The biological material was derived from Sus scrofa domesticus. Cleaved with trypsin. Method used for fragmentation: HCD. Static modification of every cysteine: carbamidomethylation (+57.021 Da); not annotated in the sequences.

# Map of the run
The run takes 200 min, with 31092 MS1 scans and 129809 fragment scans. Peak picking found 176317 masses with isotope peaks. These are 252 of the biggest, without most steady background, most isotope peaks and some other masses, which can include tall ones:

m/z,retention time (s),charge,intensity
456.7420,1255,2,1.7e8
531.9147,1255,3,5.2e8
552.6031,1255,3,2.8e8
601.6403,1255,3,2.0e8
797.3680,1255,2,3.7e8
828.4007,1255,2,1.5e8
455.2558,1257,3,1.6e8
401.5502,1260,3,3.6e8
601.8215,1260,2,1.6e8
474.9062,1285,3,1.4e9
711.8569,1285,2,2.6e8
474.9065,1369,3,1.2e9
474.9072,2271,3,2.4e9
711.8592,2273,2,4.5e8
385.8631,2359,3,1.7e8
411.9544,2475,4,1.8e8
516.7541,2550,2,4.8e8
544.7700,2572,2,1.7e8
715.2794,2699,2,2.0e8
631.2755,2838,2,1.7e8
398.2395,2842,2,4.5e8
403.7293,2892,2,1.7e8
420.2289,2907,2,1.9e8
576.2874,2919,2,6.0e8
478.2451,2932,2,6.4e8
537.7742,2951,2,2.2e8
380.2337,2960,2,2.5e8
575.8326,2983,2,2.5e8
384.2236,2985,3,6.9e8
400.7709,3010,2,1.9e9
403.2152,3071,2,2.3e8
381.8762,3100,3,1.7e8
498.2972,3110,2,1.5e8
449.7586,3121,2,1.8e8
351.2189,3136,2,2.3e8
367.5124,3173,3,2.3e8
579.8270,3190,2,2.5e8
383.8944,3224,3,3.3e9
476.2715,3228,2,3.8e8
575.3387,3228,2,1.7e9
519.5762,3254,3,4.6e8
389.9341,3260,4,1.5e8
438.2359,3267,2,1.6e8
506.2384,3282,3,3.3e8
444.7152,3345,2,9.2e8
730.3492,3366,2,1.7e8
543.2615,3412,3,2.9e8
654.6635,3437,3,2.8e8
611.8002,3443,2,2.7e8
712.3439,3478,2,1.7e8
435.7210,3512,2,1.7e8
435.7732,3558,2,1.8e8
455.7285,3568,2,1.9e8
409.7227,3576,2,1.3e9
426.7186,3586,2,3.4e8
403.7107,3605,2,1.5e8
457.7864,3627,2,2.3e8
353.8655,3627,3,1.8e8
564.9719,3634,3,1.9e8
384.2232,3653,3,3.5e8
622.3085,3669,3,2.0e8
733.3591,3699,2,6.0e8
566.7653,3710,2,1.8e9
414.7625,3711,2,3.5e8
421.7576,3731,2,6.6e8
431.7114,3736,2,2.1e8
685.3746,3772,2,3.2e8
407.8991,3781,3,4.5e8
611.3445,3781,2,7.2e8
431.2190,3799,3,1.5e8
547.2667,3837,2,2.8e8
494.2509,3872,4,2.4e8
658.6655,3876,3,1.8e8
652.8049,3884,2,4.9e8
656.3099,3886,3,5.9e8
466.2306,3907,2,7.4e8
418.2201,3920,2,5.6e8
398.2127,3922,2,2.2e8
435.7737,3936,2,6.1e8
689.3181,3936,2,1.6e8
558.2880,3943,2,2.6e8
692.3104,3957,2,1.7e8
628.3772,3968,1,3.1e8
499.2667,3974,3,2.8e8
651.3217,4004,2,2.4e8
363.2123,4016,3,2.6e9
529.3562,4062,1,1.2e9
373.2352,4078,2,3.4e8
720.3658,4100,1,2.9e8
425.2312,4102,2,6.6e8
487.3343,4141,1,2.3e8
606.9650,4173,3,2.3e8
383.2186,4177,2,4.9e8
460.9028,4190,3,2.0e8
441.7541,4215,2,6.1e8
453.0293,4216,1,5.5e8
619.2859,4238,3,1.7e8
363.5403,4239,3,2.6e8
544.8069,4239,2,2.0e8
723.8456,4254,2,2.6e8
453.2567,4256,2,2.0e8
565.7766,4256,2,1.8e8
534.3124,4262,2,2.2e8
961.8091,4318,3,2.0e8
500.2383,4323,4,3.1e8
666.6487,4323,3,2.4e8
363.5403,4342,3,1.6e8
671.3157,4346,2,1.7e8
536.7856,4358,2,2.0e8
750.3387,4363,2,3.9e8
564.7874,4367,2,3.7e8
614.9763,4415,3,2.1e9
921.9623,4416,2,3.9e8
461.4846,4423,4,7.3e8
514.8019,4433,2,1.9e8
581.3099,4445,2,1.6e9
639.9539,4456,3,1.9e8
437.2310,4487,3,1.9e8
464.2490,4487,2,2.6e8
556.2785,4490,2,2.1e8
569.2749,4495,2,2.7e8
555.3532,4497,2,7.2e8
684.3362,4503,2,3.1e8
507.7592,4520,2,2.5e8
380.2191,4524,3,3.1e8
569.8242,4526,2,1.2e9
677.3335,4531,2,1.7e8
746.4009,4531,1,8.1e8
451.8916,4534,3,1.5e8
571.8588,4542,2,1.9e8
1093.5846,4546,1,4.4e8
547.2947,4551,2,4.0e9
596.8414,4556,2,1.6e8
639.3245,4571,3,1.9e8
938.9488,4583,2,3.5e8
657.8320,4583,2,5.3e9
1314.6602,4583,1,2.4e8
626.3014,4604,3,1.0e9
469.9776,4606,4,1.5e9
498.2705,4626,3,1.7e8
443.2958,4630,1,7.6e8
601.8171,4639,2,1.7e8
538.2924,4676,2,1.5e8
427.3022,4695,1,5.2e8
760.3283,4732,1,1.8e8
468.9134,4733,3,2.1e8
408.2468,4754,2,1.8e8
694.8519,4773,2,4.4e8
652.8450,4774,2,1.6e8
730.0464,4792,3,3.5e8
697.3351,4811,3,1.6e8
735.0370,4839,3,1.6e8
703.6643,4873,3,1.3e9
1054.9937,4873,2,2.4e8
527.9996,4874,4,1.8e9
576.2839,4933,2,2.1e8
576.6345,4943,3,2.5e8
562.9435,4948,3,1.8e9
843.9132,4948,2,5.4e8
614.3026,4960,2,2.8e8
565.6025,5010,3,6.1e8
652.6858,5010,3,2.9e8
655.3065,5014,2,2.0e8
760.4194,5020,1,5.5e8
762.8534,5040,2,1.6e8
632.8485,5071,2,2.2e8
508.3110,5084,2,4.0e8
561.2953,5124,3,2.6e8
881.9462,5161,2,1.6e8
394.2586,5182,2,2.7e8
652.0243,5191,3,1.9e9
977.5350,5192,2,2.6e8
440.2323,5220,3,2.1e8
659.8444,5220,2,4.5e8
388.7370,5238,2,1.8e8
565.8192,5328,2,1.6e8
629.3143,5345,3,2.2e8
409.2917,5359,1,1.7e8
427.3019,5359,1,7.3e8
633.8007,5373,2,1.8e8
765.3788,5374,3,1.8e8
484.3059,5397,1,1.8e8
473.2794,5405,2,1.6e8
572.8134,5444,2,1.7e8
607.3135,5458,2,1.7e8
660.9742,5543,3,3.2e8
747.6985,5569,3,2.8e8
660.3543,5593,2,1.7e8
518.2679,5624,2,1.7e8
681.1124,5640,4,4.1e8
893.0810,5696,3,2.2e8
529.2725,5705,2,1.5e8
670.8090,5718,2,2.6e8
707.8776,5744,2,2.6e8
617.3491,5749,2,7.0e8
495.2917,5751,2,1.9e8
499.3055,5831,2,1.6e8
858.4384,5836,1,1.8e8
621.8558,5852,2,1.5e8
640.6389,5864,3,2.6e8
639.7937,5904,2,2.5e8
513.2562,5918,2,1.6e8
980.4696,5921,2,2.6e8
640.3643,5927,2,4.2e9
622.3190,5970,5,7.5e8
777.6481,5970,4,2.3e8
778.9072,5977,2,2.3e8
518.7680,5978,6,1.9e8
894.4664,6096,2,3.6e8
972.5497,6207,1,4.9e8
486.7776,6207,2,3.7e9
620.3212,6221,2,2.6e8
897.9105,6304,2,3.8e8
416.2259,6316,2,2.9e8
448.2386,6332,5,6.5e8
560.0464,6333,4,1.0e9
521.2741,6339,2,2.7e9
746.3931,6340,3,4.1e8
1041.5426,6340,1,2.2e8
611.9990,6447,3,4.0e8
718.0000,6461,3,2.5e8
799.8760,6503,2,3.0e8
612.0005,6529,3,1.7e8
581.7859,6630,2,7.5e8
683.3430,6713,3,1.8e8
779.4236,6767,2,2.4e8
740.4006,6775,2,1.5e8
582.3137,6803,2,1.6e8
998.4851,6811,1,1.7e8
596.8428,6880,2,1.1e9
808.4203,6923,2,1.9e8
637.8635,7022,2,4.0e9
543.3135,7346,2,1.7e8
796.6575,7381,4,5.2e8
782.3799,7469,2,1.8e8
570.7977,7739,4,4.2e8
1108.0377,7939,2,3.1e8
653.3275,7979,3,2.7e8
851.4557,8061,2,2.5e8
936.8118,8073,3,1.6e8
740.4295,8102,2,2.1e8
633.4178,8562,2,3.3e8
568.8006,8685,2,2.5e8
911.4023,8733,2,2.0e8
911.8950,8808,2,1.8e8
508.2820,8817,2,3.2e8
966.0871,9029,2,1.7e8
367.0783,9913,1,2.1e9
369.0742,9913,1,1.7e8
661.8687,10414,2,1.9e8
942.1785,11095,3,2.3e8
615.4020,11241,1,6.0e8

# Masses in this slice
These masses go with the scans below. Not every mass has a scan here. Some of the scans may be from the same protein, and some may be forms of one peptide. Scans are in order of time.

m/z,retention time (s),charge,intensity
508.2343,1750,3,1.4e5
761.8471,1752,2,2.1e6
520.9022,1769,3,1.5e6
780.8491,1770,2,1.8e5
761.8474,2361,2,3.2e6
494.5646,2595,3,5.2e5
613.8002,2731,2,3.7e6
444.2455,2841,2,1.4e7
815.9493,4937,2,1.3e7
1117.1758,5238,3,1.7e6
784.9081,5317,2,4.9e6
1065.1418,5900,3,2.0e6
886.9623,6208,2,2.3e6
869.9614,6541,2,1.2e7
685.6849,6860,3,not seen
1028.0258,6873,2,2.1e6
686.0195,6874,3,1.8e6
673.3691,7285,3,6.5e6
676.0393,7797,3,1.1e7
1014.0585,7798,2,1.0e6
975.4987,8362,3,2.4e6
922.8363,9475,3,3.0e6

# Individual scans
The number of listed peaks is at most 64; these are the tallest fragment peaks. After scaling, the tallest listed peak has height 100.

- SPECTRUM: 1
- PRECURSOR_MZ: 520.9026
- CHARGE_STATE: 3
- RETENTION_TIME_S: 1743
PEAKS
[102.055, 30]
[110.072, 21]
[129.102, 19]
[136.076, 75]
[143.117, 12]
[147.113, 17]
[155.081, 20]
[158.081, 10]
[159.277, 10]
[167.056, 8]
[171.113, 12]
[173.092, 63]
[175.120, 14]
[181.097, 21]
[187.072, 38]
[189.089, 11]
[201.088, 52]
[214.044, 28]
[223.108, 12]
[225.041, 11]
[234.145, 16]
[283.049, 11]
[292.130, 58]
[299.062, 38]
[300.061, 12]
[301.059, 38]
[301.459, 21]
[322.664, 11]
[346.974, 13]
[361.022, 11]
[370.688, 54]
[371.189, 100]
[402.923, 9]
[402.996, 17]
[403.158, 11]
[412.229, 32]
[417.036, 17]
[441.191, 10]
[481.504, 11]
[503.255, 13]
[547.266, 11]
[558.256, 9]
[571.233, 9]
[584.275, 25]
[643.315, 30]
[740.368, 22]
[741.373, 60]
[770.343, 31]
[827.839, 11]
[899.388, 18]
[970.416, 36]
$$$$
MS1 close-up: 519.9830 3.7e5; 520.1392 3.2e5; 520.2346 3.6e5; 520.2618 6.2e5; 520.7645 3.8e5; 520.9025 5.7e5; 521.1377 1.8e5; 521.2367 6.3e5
Matched peaks: y1 +K = 147.113; y4 +AGH = 412.229; y6 +GD = 584.275; y8 +GE = 770.343; y9 +E = 899.388; y10 +A = 970.416; b2 +AE = 201.088; y1-H2O = 129.102; y9-H2O 2+ = 441.191; a2 = 173.092; E immonium = 102.055; H immonium = 110.072; Y immonium = 136.076
Call: AEYQVAEGEGDAGHK
Confidence in the match: 0.99
Alternatives: none found
Protein: Periaxin (PRX, A0A8D1Q964)

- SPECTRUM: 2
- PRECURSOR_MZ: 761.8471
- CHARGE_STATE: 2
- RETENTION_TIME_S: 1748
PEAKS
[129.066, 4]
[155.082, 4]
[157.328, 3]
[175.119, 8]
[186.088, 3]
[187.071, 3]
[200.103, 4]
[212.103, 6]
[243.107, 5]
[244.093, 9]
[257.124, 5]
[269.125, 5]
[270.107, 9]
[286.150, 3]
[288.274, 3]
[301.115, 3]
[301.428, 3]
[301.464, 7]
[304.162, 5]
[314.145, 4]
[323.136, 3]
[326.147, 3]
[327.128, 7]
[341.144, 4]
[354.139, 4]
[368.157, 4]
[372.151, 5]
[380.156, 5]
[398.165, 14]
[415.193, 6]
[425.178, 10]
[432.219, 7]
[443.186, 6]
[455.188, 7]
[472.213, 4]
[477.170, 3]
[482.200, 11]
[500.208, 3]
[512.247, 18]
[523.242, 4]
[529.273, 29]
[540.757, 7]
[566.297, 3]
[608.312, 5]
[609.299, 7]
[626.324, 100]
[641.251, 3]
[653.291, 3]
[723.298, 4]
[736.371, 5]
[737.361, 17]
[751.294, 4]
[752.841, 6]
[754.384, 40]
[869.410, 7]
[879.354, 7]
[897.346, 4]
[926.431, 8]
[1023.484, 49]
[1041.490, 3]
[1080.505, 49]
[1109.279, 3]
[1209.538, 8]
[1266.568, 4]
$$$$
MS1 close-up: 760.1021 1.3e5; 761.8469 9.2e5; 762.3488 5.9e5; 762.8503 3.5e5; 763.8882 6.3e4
Matched peaks: y1 +R = 175.119; y2 +E = 304.162; y4 +GA = 432.219; y5 +P = 529.273; y6 +P = 626.324; y7 +Q = 754.384; y8 +D = 869.410; y9 +G = 926.431; y10 +P = 1023.484; y10 2+ = 512.247; y11 +G = 1080.505; y11 2+ = 540.757; y12 +E = 1209.538; y13 +G = 1266.568; b2 +AG = 129.066; b3 +A = 200.103; b4 +G = 257.124; b5 +G = 314.145; b6 +E = 443.186; b7 +G = 500.208; y2-H2O = 286.150; y4-NH3 = 415.193; y6-H2O = 608.312; y6-NH3 = 609.299; y7-H2O = 736.371; y7-NH3 = 737.361; y14-H2O 2+ = 653.291; b6-H2O = 425.178; b7-H2O = 482.200; b10-H2O = 751.294; b11-H2O = 879.354; a7 = 472.213; prec-H2O 2+ = 752.841; int GP = 155.082; int GAG = 186.088; int GE = 187.071; int GPG = 212.103; int GAGG = 243.107; int DQ = 244.093; int PGD = 270.107; int GDQ = 301.115; int GPGD = 327.128; int DQP = 341.144; int PGDQ = 398.165
Call: AGAGGEGPGDQPPGAER
Confidence in the match: 0.99
Alternatives: none found
Protein: Periaxin (PRX, A0A8D1Q964)

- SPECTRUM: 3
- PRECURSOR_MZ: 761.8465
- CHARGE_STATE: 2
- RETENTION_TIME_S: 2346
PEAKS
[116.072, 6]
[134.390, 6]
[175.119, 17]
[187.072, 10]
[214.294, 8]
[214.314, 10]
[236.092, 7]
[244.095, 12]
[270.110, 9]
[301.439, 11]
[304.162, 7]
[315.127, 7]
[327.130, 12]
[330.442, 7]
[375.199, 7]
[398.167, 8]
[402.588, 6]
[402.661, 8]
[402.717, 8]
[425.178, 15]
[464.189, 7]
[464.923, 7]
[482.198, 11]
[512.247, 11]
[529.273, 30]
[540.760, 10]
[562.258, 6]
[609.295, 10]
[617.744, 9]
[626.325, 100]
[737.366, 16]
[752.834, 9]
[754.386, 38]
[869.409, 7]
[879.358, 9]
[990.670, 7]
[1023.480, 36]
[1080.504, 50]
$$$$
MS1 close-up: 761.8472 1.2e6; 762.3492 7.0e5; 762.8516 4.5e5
The same precursor as scan 2, but 10 min later. Recurring here: that scan's y5, y6, y7, y8, y10, y10 2+, y11 and y11 2+.
Matched peaks: y1 +R = 175.119; y2 +E = 304.162; y3 +A = 375.199; y5 +PG = 529.273; y6 +P = 626.325; y7 +Q = 754.386; y8 +D = 869.409; y10 +PG = 1023.480; y10 2+ = 512.247; y11 +G = 1080.504; y11 2+ = 540.760; y6-NH3 = 609.295; y7-NH3 = 737.366; b6-H2O = 425.178; b7-H2O = 482.198; b11-H2O = 879.358; prec-H2O 2+ = 752.834; int GE = 187.072; int DQ = 244.095; int PGD = 270.110; int GPGD = 327.130; int PGDQ = 398.167
Call: AGAGGEGPGDQPPGAER
Confidence in the match: 0.99
Alternatives: none found
Protein: Periaxin (PRX, A0A8D1Q964)

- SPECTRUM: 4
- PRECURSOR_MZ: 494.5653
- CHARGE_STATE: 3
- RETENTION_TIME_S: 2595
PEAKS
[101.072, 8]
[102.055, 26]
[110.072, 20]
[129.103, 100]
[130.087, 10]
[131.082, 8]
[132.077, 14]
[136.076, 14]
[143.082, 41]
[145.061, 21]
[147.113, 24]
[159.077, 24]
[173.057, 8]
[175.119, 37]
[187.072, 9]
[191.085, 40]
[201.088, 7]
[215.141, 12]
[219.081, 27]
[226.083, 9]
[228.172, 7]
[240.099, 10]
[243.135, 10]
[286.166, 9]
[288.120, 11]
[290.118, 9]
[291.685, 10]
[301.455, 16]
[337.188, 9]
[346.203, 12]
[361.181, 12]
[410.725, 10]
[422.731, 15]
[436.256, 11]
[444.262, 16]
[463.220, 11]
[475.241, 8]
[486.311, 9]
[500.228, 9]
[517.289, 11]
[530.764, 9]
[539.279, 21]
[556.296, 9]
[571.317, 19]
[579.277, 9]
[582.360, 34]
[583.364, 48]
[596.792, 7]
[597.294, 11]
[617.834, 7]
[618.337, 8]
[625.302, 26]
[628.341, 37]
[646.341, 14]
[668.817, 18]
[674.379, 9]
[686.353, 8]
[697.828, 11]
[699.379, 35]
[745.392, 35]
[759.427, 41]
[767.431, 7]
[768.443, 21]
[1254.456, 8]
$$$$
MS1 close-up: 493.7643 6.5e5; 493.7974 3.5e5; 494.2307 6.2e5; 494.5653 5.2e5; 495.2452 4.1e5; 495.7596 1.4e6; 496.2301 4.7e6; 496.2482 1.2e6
Matched peaks: y1 +R = 175.119; y6 2+ = 346.203; y7 2+ +E = 410.725; y9 2+ +QE = 539.279; y10 2+ +D = 596.792; y11 2+ +G = 625.302; y12 2+ +S = 668.817; b2 +SG = 145.061; y6-NH3 = 674.379; y9-NH3 2+ = 530.764; Q immonium = 101.072; E immonium = 102.055; y10 2+ isotope = 597.294
Call: SGSGDQEEGGFRVR as its M+1 isotope
Confidence in the match: 0.99
Alternatives: none found
Protein: Periaxin (PRX, A0A8D1Q964)

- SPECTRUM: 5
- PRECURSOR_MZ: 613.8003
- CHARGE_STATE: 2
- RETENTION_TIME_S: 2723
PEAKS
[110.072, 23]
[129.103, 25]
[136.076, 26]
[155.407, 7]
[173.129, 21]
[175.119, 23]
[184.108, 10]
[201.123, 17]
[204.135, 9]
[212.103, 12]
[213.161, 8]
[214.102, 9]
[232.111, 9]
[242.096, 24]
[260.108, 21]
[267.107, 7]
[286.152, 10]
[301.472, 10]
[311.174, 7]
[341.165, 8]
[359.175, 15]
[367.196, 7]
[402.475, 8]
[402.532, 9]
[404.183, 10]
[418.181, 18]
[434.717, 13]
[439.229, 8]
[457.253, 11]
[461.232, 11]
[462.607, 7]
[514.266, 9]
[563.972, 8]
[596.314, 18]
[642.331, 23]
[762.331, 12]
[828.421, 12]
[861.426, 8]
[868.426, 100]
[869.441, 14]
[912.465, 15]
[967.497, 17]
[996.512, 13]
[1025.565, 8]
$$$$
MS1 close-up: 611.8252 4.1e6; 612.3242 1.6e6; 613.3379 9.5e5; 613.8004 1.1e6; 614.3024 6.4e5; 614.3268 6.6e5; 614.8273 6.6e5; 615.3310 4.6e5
Matched peaks: y1 +R = 175.119; y5 = 457.253; y7 +GQ = 642.331; y9 +PE = 868.426; y9 2+ = 434.717; y10 +V = 967.497; b2 +QM = 260.108; b3 +V = 359.175; b2-H2O = 242.096; b3-H2O = 341.165; a2 = 232.111; int GGP = 212.103
Call: QMVPEGQAGGPR
Confidence in the match: 0.90
Alternatives: none found
Protein: Periaxin (PRX, A0A8D1Q964)

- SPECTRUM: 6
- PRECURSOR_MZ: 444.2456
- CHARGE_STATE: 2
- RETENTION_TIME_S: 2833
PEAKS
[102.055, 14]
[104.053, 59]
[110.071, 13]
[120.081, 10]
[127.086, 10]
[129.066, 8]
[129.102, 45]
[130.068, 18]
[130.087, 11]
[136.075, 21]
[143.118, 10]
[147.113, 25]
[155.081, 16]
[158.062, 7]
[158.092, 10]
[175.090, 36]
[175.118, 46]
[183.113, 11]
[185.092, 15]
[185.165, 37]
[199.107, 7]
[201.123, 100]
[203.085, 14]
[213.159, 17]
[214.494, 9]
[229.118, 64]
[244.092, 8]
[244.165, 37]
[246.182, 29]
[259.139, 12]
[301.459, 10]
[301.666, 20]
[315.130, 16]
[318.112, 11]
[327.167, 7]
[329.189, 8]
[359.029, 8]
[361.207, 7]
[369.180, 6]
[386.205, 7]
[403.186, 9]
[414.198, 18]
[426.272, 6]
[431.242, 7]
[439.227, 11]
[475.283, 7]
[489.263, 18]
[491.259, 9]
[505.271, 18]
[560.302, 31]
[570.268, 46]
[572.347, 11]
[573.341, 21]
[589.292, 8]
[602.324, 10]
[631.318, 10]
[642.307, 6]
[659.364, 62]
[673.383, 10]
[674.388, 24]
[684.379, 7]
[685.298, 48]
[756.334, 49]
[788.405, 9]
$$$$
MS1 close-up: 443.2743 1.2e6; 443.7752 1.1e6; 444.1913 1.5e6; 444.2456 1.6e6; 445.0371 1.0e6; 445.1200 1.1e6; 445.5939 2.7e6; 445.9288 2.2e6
Matched peaks: y1 +K = 147.113; y2 +V = 246.182; y3 +D = 361.207; y5 +GA = 489.263; y6 +A = 560.302; y7 +V = 659.364; y8 +E = 788.405; b2 +VE = 229.118; b7 = 642.307; y1-H2O = 129.102; y1-NH3 = 130.087; y8-NH3 2+ = 386.205; a2 = 201.123; int GAD = 244.092; int AGAD = 315.130; E immonium = 102.055
Call: VEVAGADVK
Confidence in the match: 0.99
Alternatives: none found
Protein: Periaxin (PRX, A0A8D1Q964)

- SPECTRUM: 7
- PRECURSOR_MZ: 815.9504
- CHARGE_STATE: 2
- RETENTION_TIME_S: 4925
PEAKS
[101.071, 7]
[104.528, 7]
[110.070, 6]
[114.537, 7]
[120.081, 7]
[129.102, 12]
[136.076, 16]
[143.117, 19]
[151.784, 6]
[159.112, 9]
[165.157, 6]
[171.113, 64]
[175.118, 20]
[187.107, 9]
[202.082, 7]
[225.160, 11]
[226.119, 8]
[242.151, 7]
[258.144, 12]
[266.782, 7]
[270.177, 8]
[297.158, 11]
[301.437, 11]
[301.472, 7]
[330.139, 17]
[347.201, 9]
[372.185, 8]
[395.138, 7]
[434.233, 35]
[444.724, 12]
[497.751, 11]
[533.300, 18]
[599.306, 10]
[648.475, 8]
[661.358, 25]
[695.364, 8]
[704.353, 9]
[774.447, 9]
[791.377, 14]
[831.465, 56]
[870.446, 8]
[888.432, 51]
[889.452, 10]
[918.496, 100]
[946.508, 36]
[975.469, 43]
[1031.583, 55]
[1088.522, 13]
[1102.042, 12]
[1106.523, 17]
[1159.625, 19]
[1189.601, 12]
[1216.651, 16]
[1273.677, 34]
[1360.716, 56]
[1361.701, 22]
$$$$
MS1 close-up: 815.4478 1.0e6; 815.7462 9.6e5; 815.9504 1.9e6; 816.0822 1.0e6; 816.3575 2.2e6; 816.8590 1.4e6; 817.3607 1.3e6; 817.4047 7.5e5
Matched peaks: y1 +R = 175.118; y3 +TA = 347.201; y4 +S = 434.233; y5 +V = 533.300; y6 +Q = 661.358; y7 +L = 774.447; y8 +G = 831.465; y9 +S = 918.496; y10 +L = 1031.583; y11 +Q = 1159.625; y12 +G = 1216.651; y13 +G = 1273.677; y14 +S = 1360.716; b2 +VA = 171.113; b3 +V = 270.177; b7 = 599.306; b8-NH3 = 695.364; a2 = 143.117; int VS-CO = 159.112; int VS = 187.107; int SGG = 202.082; int AVS = 258.144; int SGGQ = 330.139; Q immonium = 101.071
Call: VAVSGGQLSGLQVSTAR as its M+1 isotope
Confidence in the match: 0.99
Alternatives: none found
Protein: Periaxin (PRX, A0A8D1Q964)

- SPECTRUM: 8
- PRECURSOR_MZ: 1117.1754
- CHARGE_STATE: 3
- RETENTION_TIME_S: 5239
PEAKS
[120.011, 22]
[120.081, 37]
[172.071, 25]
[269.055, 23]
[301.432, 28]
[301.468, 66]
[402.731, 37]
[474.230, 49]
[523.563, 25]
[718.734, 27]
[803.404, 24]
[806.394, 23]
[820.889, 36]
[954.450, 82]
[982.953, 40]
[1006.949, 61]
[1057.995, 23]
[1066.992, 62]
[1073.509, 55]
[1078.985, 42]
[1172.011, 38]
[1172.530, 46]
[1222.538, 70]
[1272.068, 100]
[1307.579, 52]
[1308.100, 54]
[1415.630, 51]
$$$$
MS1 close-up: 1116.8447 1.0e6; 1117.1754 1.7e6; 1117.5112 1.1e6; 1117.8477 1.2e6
Matched peaks: y19 2+ = 1006.949; y21 2+ +GS = 1078.985; y23 2+ +GE = 1172.011; y24 2+ +T = 1222.538; y25 2+ +V = 1272.068; y26 2+ +A = 1307.579; y28 2+ +SE = 1415.630; int GGG = 172.071; F immonium = 120.081
Call: VGFSQSEAVTGEGSPSPEEEEEEGGGEGVLGRR as its M+1 isotope
Confidence in the match: 0.60
Alternatives: none of these, 0.40
Protein: Periaxin (PRX, A0A8D1Q964), if the peptide is right

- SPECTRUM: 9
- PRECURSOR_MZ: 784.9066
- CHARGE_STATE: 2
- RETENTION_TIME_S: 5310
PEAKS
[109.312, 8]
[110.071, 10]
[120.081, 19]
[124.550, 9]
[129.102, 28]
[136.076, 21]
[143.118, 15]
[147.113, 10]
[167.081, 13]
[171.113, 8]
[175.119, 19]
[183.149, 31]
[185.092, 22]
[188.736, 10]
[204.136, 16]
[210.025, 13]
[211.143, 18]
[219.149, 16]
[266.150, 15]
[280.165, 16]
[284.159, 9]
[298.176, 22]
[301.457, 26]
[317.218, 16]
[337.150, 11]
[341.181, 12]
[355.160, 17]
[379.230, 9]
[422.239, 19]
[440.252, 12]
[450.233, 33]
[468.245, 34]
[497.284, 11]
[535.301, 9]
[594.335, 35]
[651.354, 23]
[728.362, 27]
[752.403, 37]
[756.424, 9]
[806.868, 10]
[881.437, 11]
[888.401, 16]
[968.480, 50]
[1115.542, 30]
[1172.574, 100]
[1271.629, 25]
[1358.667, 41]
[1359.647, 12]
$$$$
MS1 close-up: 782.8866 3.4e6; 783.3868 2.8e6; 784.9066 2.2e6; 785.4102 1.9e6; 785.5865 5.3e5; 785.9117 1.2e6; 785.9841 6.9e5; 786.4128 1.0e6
Matched peaks: y1 +R = 175.119; y5 = 497.284; y6 +P = 594.335; y7 +G = 651.354; y8 +T = 752.403; y9 +E = 881.437; y10 +S = 968.480; y11 +F = 1115.542; y12 +G = 1172.574; y13 +V = 1271.629; y14 +S = 1358.667; y15 2+ +P = 728.362; b2 +LP = 211.143; b3 +S = 298.176; b3-H2O = 280.165; b4-H2O = 379.230; a2 = 183.149; int PS-H2O = 167.081; int PS = 185.092; int PSV-H2O = 266.150; int PSV = 284.159; int PSVG = 341.181; F immonium = 120.081
Call: LPSVGFSETGPPGPAR
Confidence in the match: 0.99
Alternatives: none found
Protein: Periaxin (PRX, A0A8D1Q964)

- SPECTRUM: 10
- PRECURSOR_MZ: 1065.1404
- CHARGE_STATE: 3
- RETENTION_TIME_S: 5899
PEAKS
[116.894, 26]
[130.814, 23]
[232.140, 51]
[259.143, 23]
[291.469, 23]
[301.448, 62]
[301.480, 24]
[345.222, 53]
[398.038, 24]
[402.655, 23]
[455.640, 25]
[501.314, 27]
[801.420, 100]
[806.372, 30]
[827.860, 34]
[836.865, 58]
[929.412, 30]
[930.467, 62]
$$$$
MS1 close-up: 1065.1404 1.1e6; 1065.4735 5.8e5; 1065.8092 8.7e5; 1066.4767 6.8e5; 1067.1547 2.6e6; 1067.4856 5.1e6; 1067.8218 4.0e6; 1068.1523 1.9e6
Matched peaks: y2 +GR = 232.140; y3 +L = 345.222; y5 +GV = 501.314; y9 = 801.420; y10 +E = 930.467; y16 2+ = 836.865; b8 = 806.372; y16-H2O 2+ = 827.860
Call: VGFSQSEAVTGEGSPSPEEEEEEGGGEGVLGR as its M+1 isotope
Confidence in the match: 0.60
Alternatives: none of these, 0.40
Protein: Periaxin (PRX, A0A8D1Q964), if the peptide is right

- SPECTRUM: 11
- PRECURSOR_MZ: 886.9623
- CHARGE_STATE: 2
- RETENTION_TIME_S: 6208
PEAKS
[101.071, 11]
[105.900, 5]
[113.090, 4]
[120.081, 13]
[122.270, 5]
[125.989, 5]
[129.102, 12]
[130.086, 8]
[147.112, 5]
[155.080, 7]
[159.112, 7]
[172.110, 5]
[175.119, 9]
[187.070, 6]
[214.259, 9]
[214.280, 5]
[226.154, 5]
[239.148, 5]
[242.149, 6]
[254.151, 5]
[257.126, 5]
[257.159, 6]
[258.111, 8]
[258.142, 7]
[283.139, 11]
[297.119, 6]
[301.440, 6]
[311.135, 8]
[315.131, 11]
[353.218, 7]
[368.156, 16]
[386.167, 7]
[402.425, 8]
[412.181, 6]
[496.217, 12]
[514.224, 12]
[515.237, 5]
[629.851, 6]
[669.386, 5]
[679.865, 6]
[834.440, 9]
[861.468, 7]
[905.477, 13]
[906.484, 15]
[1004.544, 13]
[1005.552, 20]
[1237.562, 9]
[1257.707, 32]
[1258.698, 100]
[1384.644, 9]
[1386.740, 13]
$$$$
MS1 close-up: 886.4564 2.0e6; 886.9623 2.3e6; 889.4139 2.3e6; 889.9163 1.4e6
Matched peaks: y1 +R = 175.119; y8 = 834.440; y9 +A = 905.477; y10 +V = 1004.544; y13 +PGV = 1257.707; b2 +GE = 187.070; b3 +Q = 315.131; b4 +A = 386.167; b6 +GA = 514.224; b3-H2O = 297.119; b4-H2O = 368.156; b6-H2O = 496.217; int PGV = 254.151; int QAG = 257.126; int GAPG = 283.139; int PGVV = 353.218; Q immonium = 101.071; F immonium = 120.081; y9 isotope = 906.484; y10 isotope = 1005.552
Call: GEQAGAPGVVAGVGEVAFR as its M+2 isotope
Confidence in the match: 0.90
Alternatives: none found
Protein: Periaxin (PRX, A0A8D1Q964)

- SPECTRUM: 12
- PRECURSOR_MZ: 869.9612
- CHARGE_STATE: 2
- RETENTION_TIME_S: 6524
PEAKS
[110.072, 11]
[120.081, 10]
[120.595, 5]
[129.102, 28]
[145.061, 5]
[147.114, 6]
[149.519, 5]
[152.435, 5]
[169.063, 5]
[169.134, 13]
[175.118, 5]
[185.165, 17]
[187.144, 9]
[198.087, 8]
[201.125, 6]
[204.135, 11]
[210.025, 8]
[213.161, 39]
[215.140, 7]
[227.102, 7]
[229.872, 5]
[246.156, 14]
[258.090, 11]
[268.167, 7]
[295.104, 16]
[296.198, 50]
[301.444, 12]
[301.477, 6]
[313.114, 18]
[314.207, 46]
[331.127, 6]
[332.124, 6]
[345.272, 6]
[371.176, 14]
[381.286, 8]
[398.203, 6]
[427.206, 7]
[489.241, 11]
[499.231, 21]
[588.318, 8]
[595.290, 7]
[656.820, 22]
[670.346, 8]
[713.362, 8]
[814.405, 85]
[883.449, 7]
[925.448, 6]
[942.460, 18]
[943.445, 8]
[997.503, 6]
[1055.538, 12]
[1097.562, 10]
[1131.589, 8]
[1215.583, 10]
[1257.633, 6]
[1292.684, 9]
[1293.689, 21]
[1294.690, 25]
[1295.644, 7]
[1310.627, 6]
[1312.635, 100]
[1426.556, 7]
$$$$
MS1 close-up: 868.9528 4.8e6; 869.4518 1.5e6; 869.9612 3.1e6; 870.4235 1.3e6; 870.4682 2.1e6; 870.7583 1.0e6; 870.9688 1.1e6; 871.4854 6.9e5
Matched peaks: y1 +R = 175.118; y2 +A = 246.156; y5 +GGE = 489.241; y6 +V = 588.318; y8 +PE = 814.405; y9 +Q = 942.460; y10 +L = 1055.538; y11 +C = 1215.583; y12 +P = 1312.635; y12 2+ = 656.820; y13 2+ +L = 713.362; b2 +LV = 213.161; b3 +T = 314.207; y9-NH3 = 925.448; b3-H2O = 296.198; a2 = 185.165; int TL-CO = 187.144; int VT = 201.125; int TL = 215.140; int PE = 227.102; int PC = 258.090; int LPC = 371.176; int PCLQ = 499.231
Call: LVTLPCLQPEVGGEAR
Confidence in the match: 0.99
Alternatives: none found
Protein: Periaxin (PRX, A0A8D1Q964)

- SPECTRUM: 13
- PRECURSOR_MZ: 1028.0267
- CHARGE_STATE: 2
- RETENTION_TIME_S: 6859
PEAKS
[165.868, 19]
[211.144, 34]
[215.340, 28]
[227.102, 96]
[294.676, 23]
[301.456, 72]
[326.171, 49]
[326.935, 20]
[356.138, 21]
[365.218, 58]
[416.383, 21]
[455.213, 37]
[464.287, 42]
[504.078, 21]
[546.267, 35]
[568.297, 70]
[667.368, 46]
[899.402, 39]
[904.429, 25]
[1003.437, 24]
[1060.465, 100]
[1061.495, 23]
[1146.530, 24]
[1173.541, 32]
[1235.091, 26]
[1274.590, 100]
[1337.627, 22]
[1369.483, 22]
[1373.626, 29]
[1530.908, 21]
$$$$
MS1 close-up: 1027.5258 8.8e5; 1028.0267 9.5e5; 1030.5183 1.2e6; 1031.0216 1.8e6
Matched peaks: y6 = 546.267; y10 = 1003.437; y11 +G = 1060.465; y12 +L = 1173.541; y13 +T = 1274.590; b2 +IP = 211.144; b5 +EVE = 568.297; int PEV = 326.171; int PEVE = 455.213; int PEVELV = 667.368
Call: IPEVELVTLGAQEEGGAEGR as its M+1 isotope
Confidence in the match: 0.90
Alternatives: none found
Protein: Periaxin (PRX, A0A8D1Q964)

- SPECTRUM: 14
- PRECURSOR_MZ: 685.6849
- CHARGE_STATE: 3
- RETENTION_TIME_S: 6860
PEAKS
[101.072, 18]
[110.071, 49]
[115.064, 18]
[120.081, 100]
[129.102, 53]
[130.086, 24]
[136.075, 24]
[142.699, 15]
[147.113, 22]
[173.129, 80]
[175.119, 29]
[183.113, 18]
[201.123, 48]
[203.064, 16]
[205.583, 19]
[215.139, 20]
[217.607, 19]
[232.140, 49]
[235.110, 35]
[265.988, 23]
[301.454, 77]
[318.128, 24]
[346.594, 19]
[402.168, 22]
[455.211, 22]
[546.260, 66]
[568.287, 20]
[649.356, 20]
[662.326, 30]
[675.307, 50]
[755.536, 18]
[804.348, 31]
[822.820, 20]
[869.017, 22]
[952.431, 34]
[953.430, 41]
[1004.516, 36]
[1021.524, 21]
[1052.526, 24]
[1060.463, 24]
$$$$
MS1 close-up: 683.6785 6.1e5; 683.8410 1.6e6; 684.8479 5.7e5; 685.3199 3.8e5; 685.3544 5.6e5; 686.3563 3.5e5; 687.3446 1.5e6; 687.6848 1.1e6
Matched peaks: y1 +R = 175.119; y2 +G = 232.140; y6 = 546.260; y7 +E = 675.307; y8 +E = 804.348; y11 +GAQ = 1060.463; int PEVE = 455.211; Q immonium = 101.072
Call: IPEVELVTLGAQEEGGAEGR as its M+1 isotope
Confidence in the match: 0.90
Alternatives: none found
Protein: Periaxin (PRX, A0A8D1Q964)

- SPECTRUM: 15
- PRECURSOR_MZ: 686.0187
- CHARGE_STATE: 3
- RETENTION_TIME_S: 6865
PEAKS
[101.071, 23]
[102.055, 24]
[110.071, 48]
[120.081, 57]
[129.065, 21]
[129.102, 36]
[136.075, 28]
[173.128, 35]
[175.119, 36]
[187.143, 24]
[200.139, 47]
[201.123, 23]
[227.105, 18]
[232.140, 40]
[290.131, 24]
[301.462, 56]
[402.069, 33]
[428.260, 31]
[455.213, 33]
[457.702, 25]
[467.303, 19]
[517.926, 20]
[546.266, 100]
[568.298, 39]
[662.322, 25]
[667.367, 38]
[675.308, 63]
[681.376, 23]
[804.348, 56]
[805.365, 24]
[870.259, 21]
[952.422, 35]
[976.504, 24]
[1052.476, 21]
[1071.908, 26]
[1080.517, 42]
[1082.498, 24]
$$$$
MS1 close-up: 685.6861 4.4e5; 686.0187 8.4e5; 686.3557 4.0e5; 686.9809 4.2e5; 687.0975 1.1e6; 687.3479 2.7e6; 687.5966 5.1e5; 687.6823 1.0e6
Matched peaks: y1 +R = 175.119; y2 +G = 232.140; y6 = 546.266; y7 +E = 675.308; y8 +E = 804.348; b5 = 568.298; b6 +L = 681.376; y9-H2O 2+ = 457.702; int PEVE = 455.213; int PEVELV = 667.367; Q immonium = 101.071; E immonium = 102.055
Call: IPEVELVTLGAQEEGGAEGR as its M+2 isotope
Confidence in the match: 0.90
Alternatives: none found
Protein: Periaxin (PRX, A0A8D1Q964)

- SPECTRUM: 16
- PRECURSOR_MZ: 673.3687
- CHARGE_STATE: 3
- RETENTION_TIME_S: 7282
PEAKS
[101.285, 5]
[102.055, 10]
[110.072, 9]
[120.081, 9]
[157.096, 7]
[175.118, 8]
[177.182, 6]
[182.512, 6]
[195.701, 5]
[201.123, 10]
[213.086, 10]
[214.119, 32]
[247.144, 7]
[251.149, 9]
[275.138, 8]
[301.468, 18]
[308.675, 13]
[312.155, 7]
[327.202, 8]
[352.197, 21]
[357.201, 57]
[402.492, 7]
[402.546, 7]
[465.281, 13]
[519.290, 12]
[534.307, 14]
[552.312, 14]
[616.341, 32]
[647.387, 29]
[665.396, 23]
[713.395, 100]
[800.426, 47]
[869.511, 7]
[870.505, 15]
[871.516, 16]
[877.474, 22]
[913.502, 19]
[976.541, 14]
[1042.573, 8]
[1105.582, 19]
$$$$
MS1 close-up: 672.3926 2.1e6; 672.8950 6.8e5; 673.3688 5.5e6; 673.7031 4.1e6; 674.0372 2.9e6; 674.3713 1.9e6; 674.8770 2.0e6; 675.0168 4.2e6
Matched peaks: y1 +R = 175.118; y5 = 519.290; y6 +P = 616.341; y6 2+ = 308.675; y7 +P = 713.395; y7 2+ = 357.201; y8 +S = 800.426; y9 +L = 913.502; b3 +TLH = 352.197; b4 +L = 465.281; b5 +S = 552.312; b6 +L = 665.396; b8 +PD = 877.474; b9 +V = 976.541; b10 +E = 1105.582; b5-H2O = 534.307; b6-H2O = 647.387; int VG = 157.096; int LS = 201.123; int PD = 213.086; int LH = 251.149; int PDV = 312.155; E immonium = 102.055; H immonium = 110.072
Call: TLHLSLPDVELSPPTVGSR
Confidence in the match: 0.99
Alternatives: none found
Protein: Periaxin (PRX, A0A8D1Q964)

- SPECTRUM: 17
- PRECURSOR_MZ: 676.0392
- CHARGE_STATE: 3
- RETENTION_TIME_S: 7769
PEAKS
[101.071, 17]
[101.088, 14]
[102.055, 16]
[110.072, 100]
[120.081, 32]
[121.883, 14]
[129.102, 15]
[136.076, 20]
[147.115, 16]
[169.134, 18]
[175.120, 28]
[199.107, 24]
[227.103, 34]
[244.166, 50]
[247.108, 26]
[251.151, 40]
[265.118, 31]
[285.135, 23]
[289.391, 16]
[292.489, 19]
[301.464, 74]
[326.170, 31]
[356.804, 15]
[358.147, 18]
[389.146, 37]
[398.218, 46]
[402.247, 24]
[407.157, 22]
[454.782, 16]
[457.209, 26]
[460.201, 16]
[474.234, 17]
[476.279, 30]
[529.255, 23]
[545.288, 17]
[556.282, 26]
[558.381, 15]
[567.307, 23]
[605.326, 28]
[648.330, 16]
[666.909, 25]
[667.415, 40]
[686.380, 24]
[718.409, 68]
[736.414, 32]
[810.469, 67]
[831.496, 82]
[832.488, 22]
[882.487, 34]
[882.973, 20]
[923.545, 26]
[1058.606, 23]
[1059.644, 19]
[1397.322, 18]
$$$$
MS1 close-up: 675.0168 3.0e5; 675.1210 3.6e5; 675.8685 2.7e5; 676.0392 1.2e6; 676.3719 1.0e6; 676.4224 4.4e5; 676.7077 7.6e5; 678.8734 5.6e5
Matched peaks: y1 +K = 147.115; y2 +P = 244.166; y7 = 810.469; y8 +L = 923.545; y12 2+ = 686.380; b3 +VPE = 326.170; b4 +M = 457.209; b5 +V = 556.282; y1-H2O = 129.102; b16-H2O 2+ = 882.973; a2 = 169.134; Q immonium = 101.071; E immonium = 102.055; H immonium = 110.072
Call: VPEMVVPDVHLPEVQLPK
Confidence in the match: 0.90
Alternatives: none found
Protein: Periaxin (PRX, A0A8D1Q964)

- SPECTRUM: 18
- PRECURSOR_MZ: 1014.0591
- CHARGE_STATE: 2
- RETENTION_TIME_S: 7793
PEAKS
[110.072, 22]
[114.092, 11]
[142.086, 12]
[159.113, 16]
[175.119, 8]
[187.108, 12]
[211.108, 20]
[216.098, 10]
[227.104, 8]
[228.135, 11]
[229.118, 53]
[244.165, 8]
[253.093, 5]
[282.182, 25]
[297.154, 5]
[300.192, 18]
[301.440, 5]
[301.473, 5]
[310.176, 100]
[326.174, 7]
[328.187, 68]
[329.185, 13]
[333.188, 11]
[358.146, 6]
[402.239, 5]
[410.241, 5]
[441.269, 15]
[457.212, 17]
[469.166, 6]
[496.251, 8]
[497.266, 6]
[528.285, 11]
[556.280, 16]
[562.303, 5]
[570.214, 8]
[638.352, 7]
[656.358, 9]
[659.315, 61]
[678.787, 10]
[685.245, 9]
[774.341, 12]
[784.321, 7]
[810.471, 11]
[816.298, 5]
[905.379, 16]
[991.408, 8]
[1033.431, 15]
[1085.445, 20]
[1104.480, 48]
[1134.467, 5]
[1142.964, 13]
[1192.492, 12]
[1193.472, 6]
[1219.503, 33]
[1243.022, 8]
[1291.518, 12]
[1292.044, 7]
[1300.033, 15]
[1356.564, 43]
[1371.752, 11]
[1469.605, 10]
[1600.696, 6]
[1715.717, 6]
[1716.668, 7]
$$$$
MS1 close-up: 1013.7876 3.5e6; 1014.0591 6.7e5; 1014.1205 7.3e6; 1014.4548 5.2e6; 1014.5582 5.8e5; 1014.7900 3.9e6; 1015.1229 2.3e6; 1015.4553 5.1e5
Matched peaks: y2 +PK = 244.165; y7 = 810.471; y12 = 1371.752; b3 +VPE = 326.174; b4 +M = 457.212; b5 +V = 556.280; a5 = 528.285; H immonium = 110.072
Call: VPEMVVPDVHLPEVQLPK as its M+1 isotope
Confidence in the match: 0.30
Alternatives: IGFASVPQARPLTRDVSGR, 0.20; none of these, 0.50
Protein: Periaxin (PRX, A0A8D1Q964), if the peptide is right

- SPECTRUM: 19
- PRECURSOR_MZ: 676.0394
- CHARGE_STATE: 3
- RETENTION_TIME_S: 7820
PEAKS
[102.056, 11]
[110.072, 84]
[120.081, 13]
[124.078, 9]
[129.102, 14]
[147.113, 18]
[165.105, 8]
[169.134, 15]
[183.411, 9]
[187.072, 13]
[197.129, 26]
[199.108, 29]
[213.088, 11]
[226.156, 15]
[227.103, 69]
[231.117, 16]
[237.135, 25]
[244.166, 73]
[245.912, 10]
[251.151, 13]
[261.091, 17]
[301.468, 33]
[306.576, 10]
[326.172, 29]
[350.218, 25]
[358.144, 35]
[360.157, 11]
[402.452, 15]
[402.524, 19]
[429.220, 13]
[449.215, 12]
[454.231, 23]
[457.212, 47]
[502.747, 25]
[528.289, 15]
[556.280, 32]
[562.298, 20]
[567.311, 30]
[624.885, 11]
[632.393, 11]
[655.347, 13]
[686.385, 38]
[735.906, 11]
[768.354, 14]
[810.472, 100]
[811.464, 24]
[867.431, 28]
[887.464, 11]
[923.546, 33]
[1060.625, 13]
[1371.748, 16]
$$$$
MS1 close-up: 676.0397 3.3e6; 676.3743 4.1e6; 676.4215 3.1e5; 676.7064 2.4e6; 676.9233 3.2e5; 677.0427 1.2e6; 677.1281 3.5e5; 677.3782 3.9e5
Same precursor as scan 17. Recurring here: that scan's b3, b4, b5, y1, y2, y7, y8 and y12 2+.
Matched peaks: y1 +K = 147.113; y2 +P = 244.166; y7 = 810.472; y8 +L = 923.546; y9 +H = 1060.625; y12 +PDV = 1371.748; y12 2+ = 686.385; b2 +VP = 197.129; b3 +E = 326.172; b4 +M = 457.212; b5 +V = 556.280; b6 +V = 655.347; b8 +PD = 867.431; y1-H2O = 129.102; y2-H2O = 226.156; a2 = 169.134; a4 = 429.220; a5 = 528.289; int PE-CO = 199.108; int PD = 213.088; int PE = 227.103; int MV = 231.117; int VH = 237.135; int HL = 251.151; int EM = 261.091; int VHL = 350.218; int PEM = 358.144; int EMV = 360.157; int PDVH = 449.215; int PEVQ = 454.231; int PDVHL = 562.298; int PEVQL = 567.311; E immonium = 102.056; H immonium = 110.072
Call: VPEMVVPDVHLPEVQLPK
Confidence in the match: 0.99
Alternatives: none found
Protein: Periaxin (PRX, A0A8D1Q964)

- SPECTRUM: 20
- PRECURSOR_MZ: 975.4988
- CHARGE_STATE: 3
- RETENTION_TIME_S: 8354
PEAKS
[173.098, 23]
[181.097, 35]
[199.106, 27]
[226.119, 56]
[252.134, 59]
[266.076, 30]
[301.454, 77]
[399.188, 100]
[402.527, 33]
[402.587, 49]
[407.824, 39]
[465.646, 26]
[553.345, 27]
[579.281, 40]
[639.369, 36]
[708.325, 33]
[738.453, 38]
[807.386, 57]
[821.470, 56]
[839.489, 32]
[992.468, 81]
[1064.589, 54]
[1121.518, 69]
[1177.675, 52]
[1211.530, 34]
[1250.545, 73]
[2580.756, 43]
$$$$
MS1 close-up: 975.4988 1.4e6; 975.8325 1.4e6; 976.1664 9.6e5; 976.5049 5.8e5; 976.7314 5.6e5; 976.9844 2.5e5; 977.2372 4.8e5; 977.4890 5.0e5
Matched peaks: y5 = 579.281; y6 +E = 708.325; y7 +V = 807.386; y9 +GQ = 992.468; y10 +E = 1121.518; y11 +E = 1250.545; b6 = 639.369; b7 +V = 738.453; b8 +T = 839.489; b10 +PQ = 1064.589; b11 +L = 1177.675; b8-H2O = 821.470; int TP-H2O = 181.097; int TP = 199.106; int PQ = 226.119; int PTAE = 399.188
Call: LPSVEIVTPQLPTAEVEEGQVEATEMK
Confidence in the match: 0.90
Alternatives: none found
Protein: Periaxin (PRX, A0A8D1Q964)

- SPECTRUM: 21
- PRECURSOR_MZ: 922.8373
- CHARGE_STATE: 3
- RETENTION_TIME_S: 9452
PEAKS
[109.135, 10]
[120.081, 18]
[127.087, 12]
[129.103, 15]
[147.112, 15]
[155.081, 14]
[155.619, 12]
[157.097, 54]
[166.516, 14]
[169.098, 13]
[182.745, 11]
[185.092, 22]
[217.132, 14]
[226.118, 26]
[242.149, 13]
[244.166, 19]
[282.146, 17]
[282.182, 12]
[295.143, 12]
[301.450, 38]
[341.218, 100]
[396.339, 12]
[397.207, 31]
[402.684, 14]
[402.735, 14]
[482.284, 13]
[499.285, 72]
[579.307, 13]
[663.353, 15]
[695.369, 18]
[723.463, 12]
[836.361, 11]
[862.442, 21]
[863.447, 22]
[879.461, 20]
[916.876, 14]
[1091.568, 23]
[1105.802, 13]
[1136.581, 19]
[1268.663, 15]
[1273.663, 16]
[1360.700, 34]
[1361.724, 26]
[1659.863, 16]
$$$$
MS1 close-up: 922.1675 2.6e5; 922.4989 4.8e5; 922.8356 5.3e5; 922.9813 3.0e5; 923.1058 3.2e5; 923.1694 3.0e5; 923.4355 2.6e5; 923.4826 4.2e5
Matched peaks: y1 +K = 147.112; y5 = 499.285; b2 +GP = 155.081; b8 = 695.369; b12 = 1091.568; y1-H2O = 129.103; b14-H2O = 1273.663; a2 = 127.087; int AGL = 242.149; int LPA = 282.182; int PALD = 397.207
Call: GPGEAGLLPALDLSIPQLSLDAHPPTGK as its M+2 isotope
Confidence in the match: 0.90
Alternatives: none found
Protein: Periaxin (PRX, A0A8D1Q964)

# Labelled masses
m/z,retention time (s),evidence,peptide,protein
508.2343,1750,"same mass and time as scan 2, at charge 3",AGAGGEGPGDQPPGAER,PRX
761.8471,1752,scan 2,AGAGGEGPGDQPPGAER,PRX
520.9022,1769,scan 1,AEYQVAEGEGDAGHK,PRX
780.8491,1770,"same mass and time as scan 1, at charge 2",AEYQVAEGEGDAGHK,PRX
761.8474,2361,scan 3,AGAGGEGPGDQPPGAER,PRX
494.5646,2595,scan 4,SGSGDQEEGGFRVR as its M+1 isotope,PRX
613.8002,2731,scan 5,QMVPEGQAGGPR,PRX
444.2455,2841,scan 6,VEVAGADVK,PRX
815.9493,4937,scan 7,VAVSGGQLSGLQVSTAR as its M+1 isotope,PRX
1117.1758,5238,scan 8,VGFSQSEAVTGEGSPSPEEEEEEGGGEGVLGRR as its M+1 isotope (uncertain),"PRX, if the peptide is right"
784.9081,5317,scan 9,LPSVGFSETGPPGPAR,PRX
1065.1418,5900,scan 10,VGFSQSEAVTGEGSPSPEEEEEEGGGEGVLGR as its M+1 isotope (uncertain),"PRX, if the peptide is right"
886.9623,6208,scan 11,GEQAGAPGVVAGVGEVAFR as its M+2 isotope,PRX
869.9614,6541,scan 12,LVTLPCLQPEVGGEAR,PRX
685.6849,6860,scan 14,IPEVELVTLGAQEEGGAEGR as its M+1 isotope,PRX
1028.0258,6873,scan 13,IPEVELVTLGAQEEGGAEGR as its M+1 isotope,PRX
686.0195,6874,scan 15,IPEVELVTLGAQEEGGAEGR as its M+2 isotope,PRX
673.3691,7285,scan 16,TLHLSLPDVELSPPTVGSR,PRX
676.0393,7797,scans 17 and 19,VPEMVVPDVHLPEVQLPK,PRX
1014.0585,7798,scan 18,VPEMVVPDVHLPEVQLPK as its M+1 isotope (only a guess),"PRX, if the peptide is right"
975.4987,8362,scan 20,LPSVEIVTPQLPTAEVEEGQVEATEMK,PRX
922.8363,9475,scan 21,GPGEAGLLPALDLSIPQLSLDAHPPTGK as its M+2 isotope,PRX

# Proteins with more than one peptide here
- Scans 1, 2, 3, 4, 5, 6, 7, 9, 11, 12, 13, 14, 15, 16, 17, 19, 20 and 21: 14 peptides of Periaxin (PRX, A0A8D1Q964). These scans cover residues 656-673, 796-811, 844-889, 944-980, 1061-1109, 1216-1266 and 1383-1412 of its 1421 residues. Scans 8, 10 and 18 may belong here too.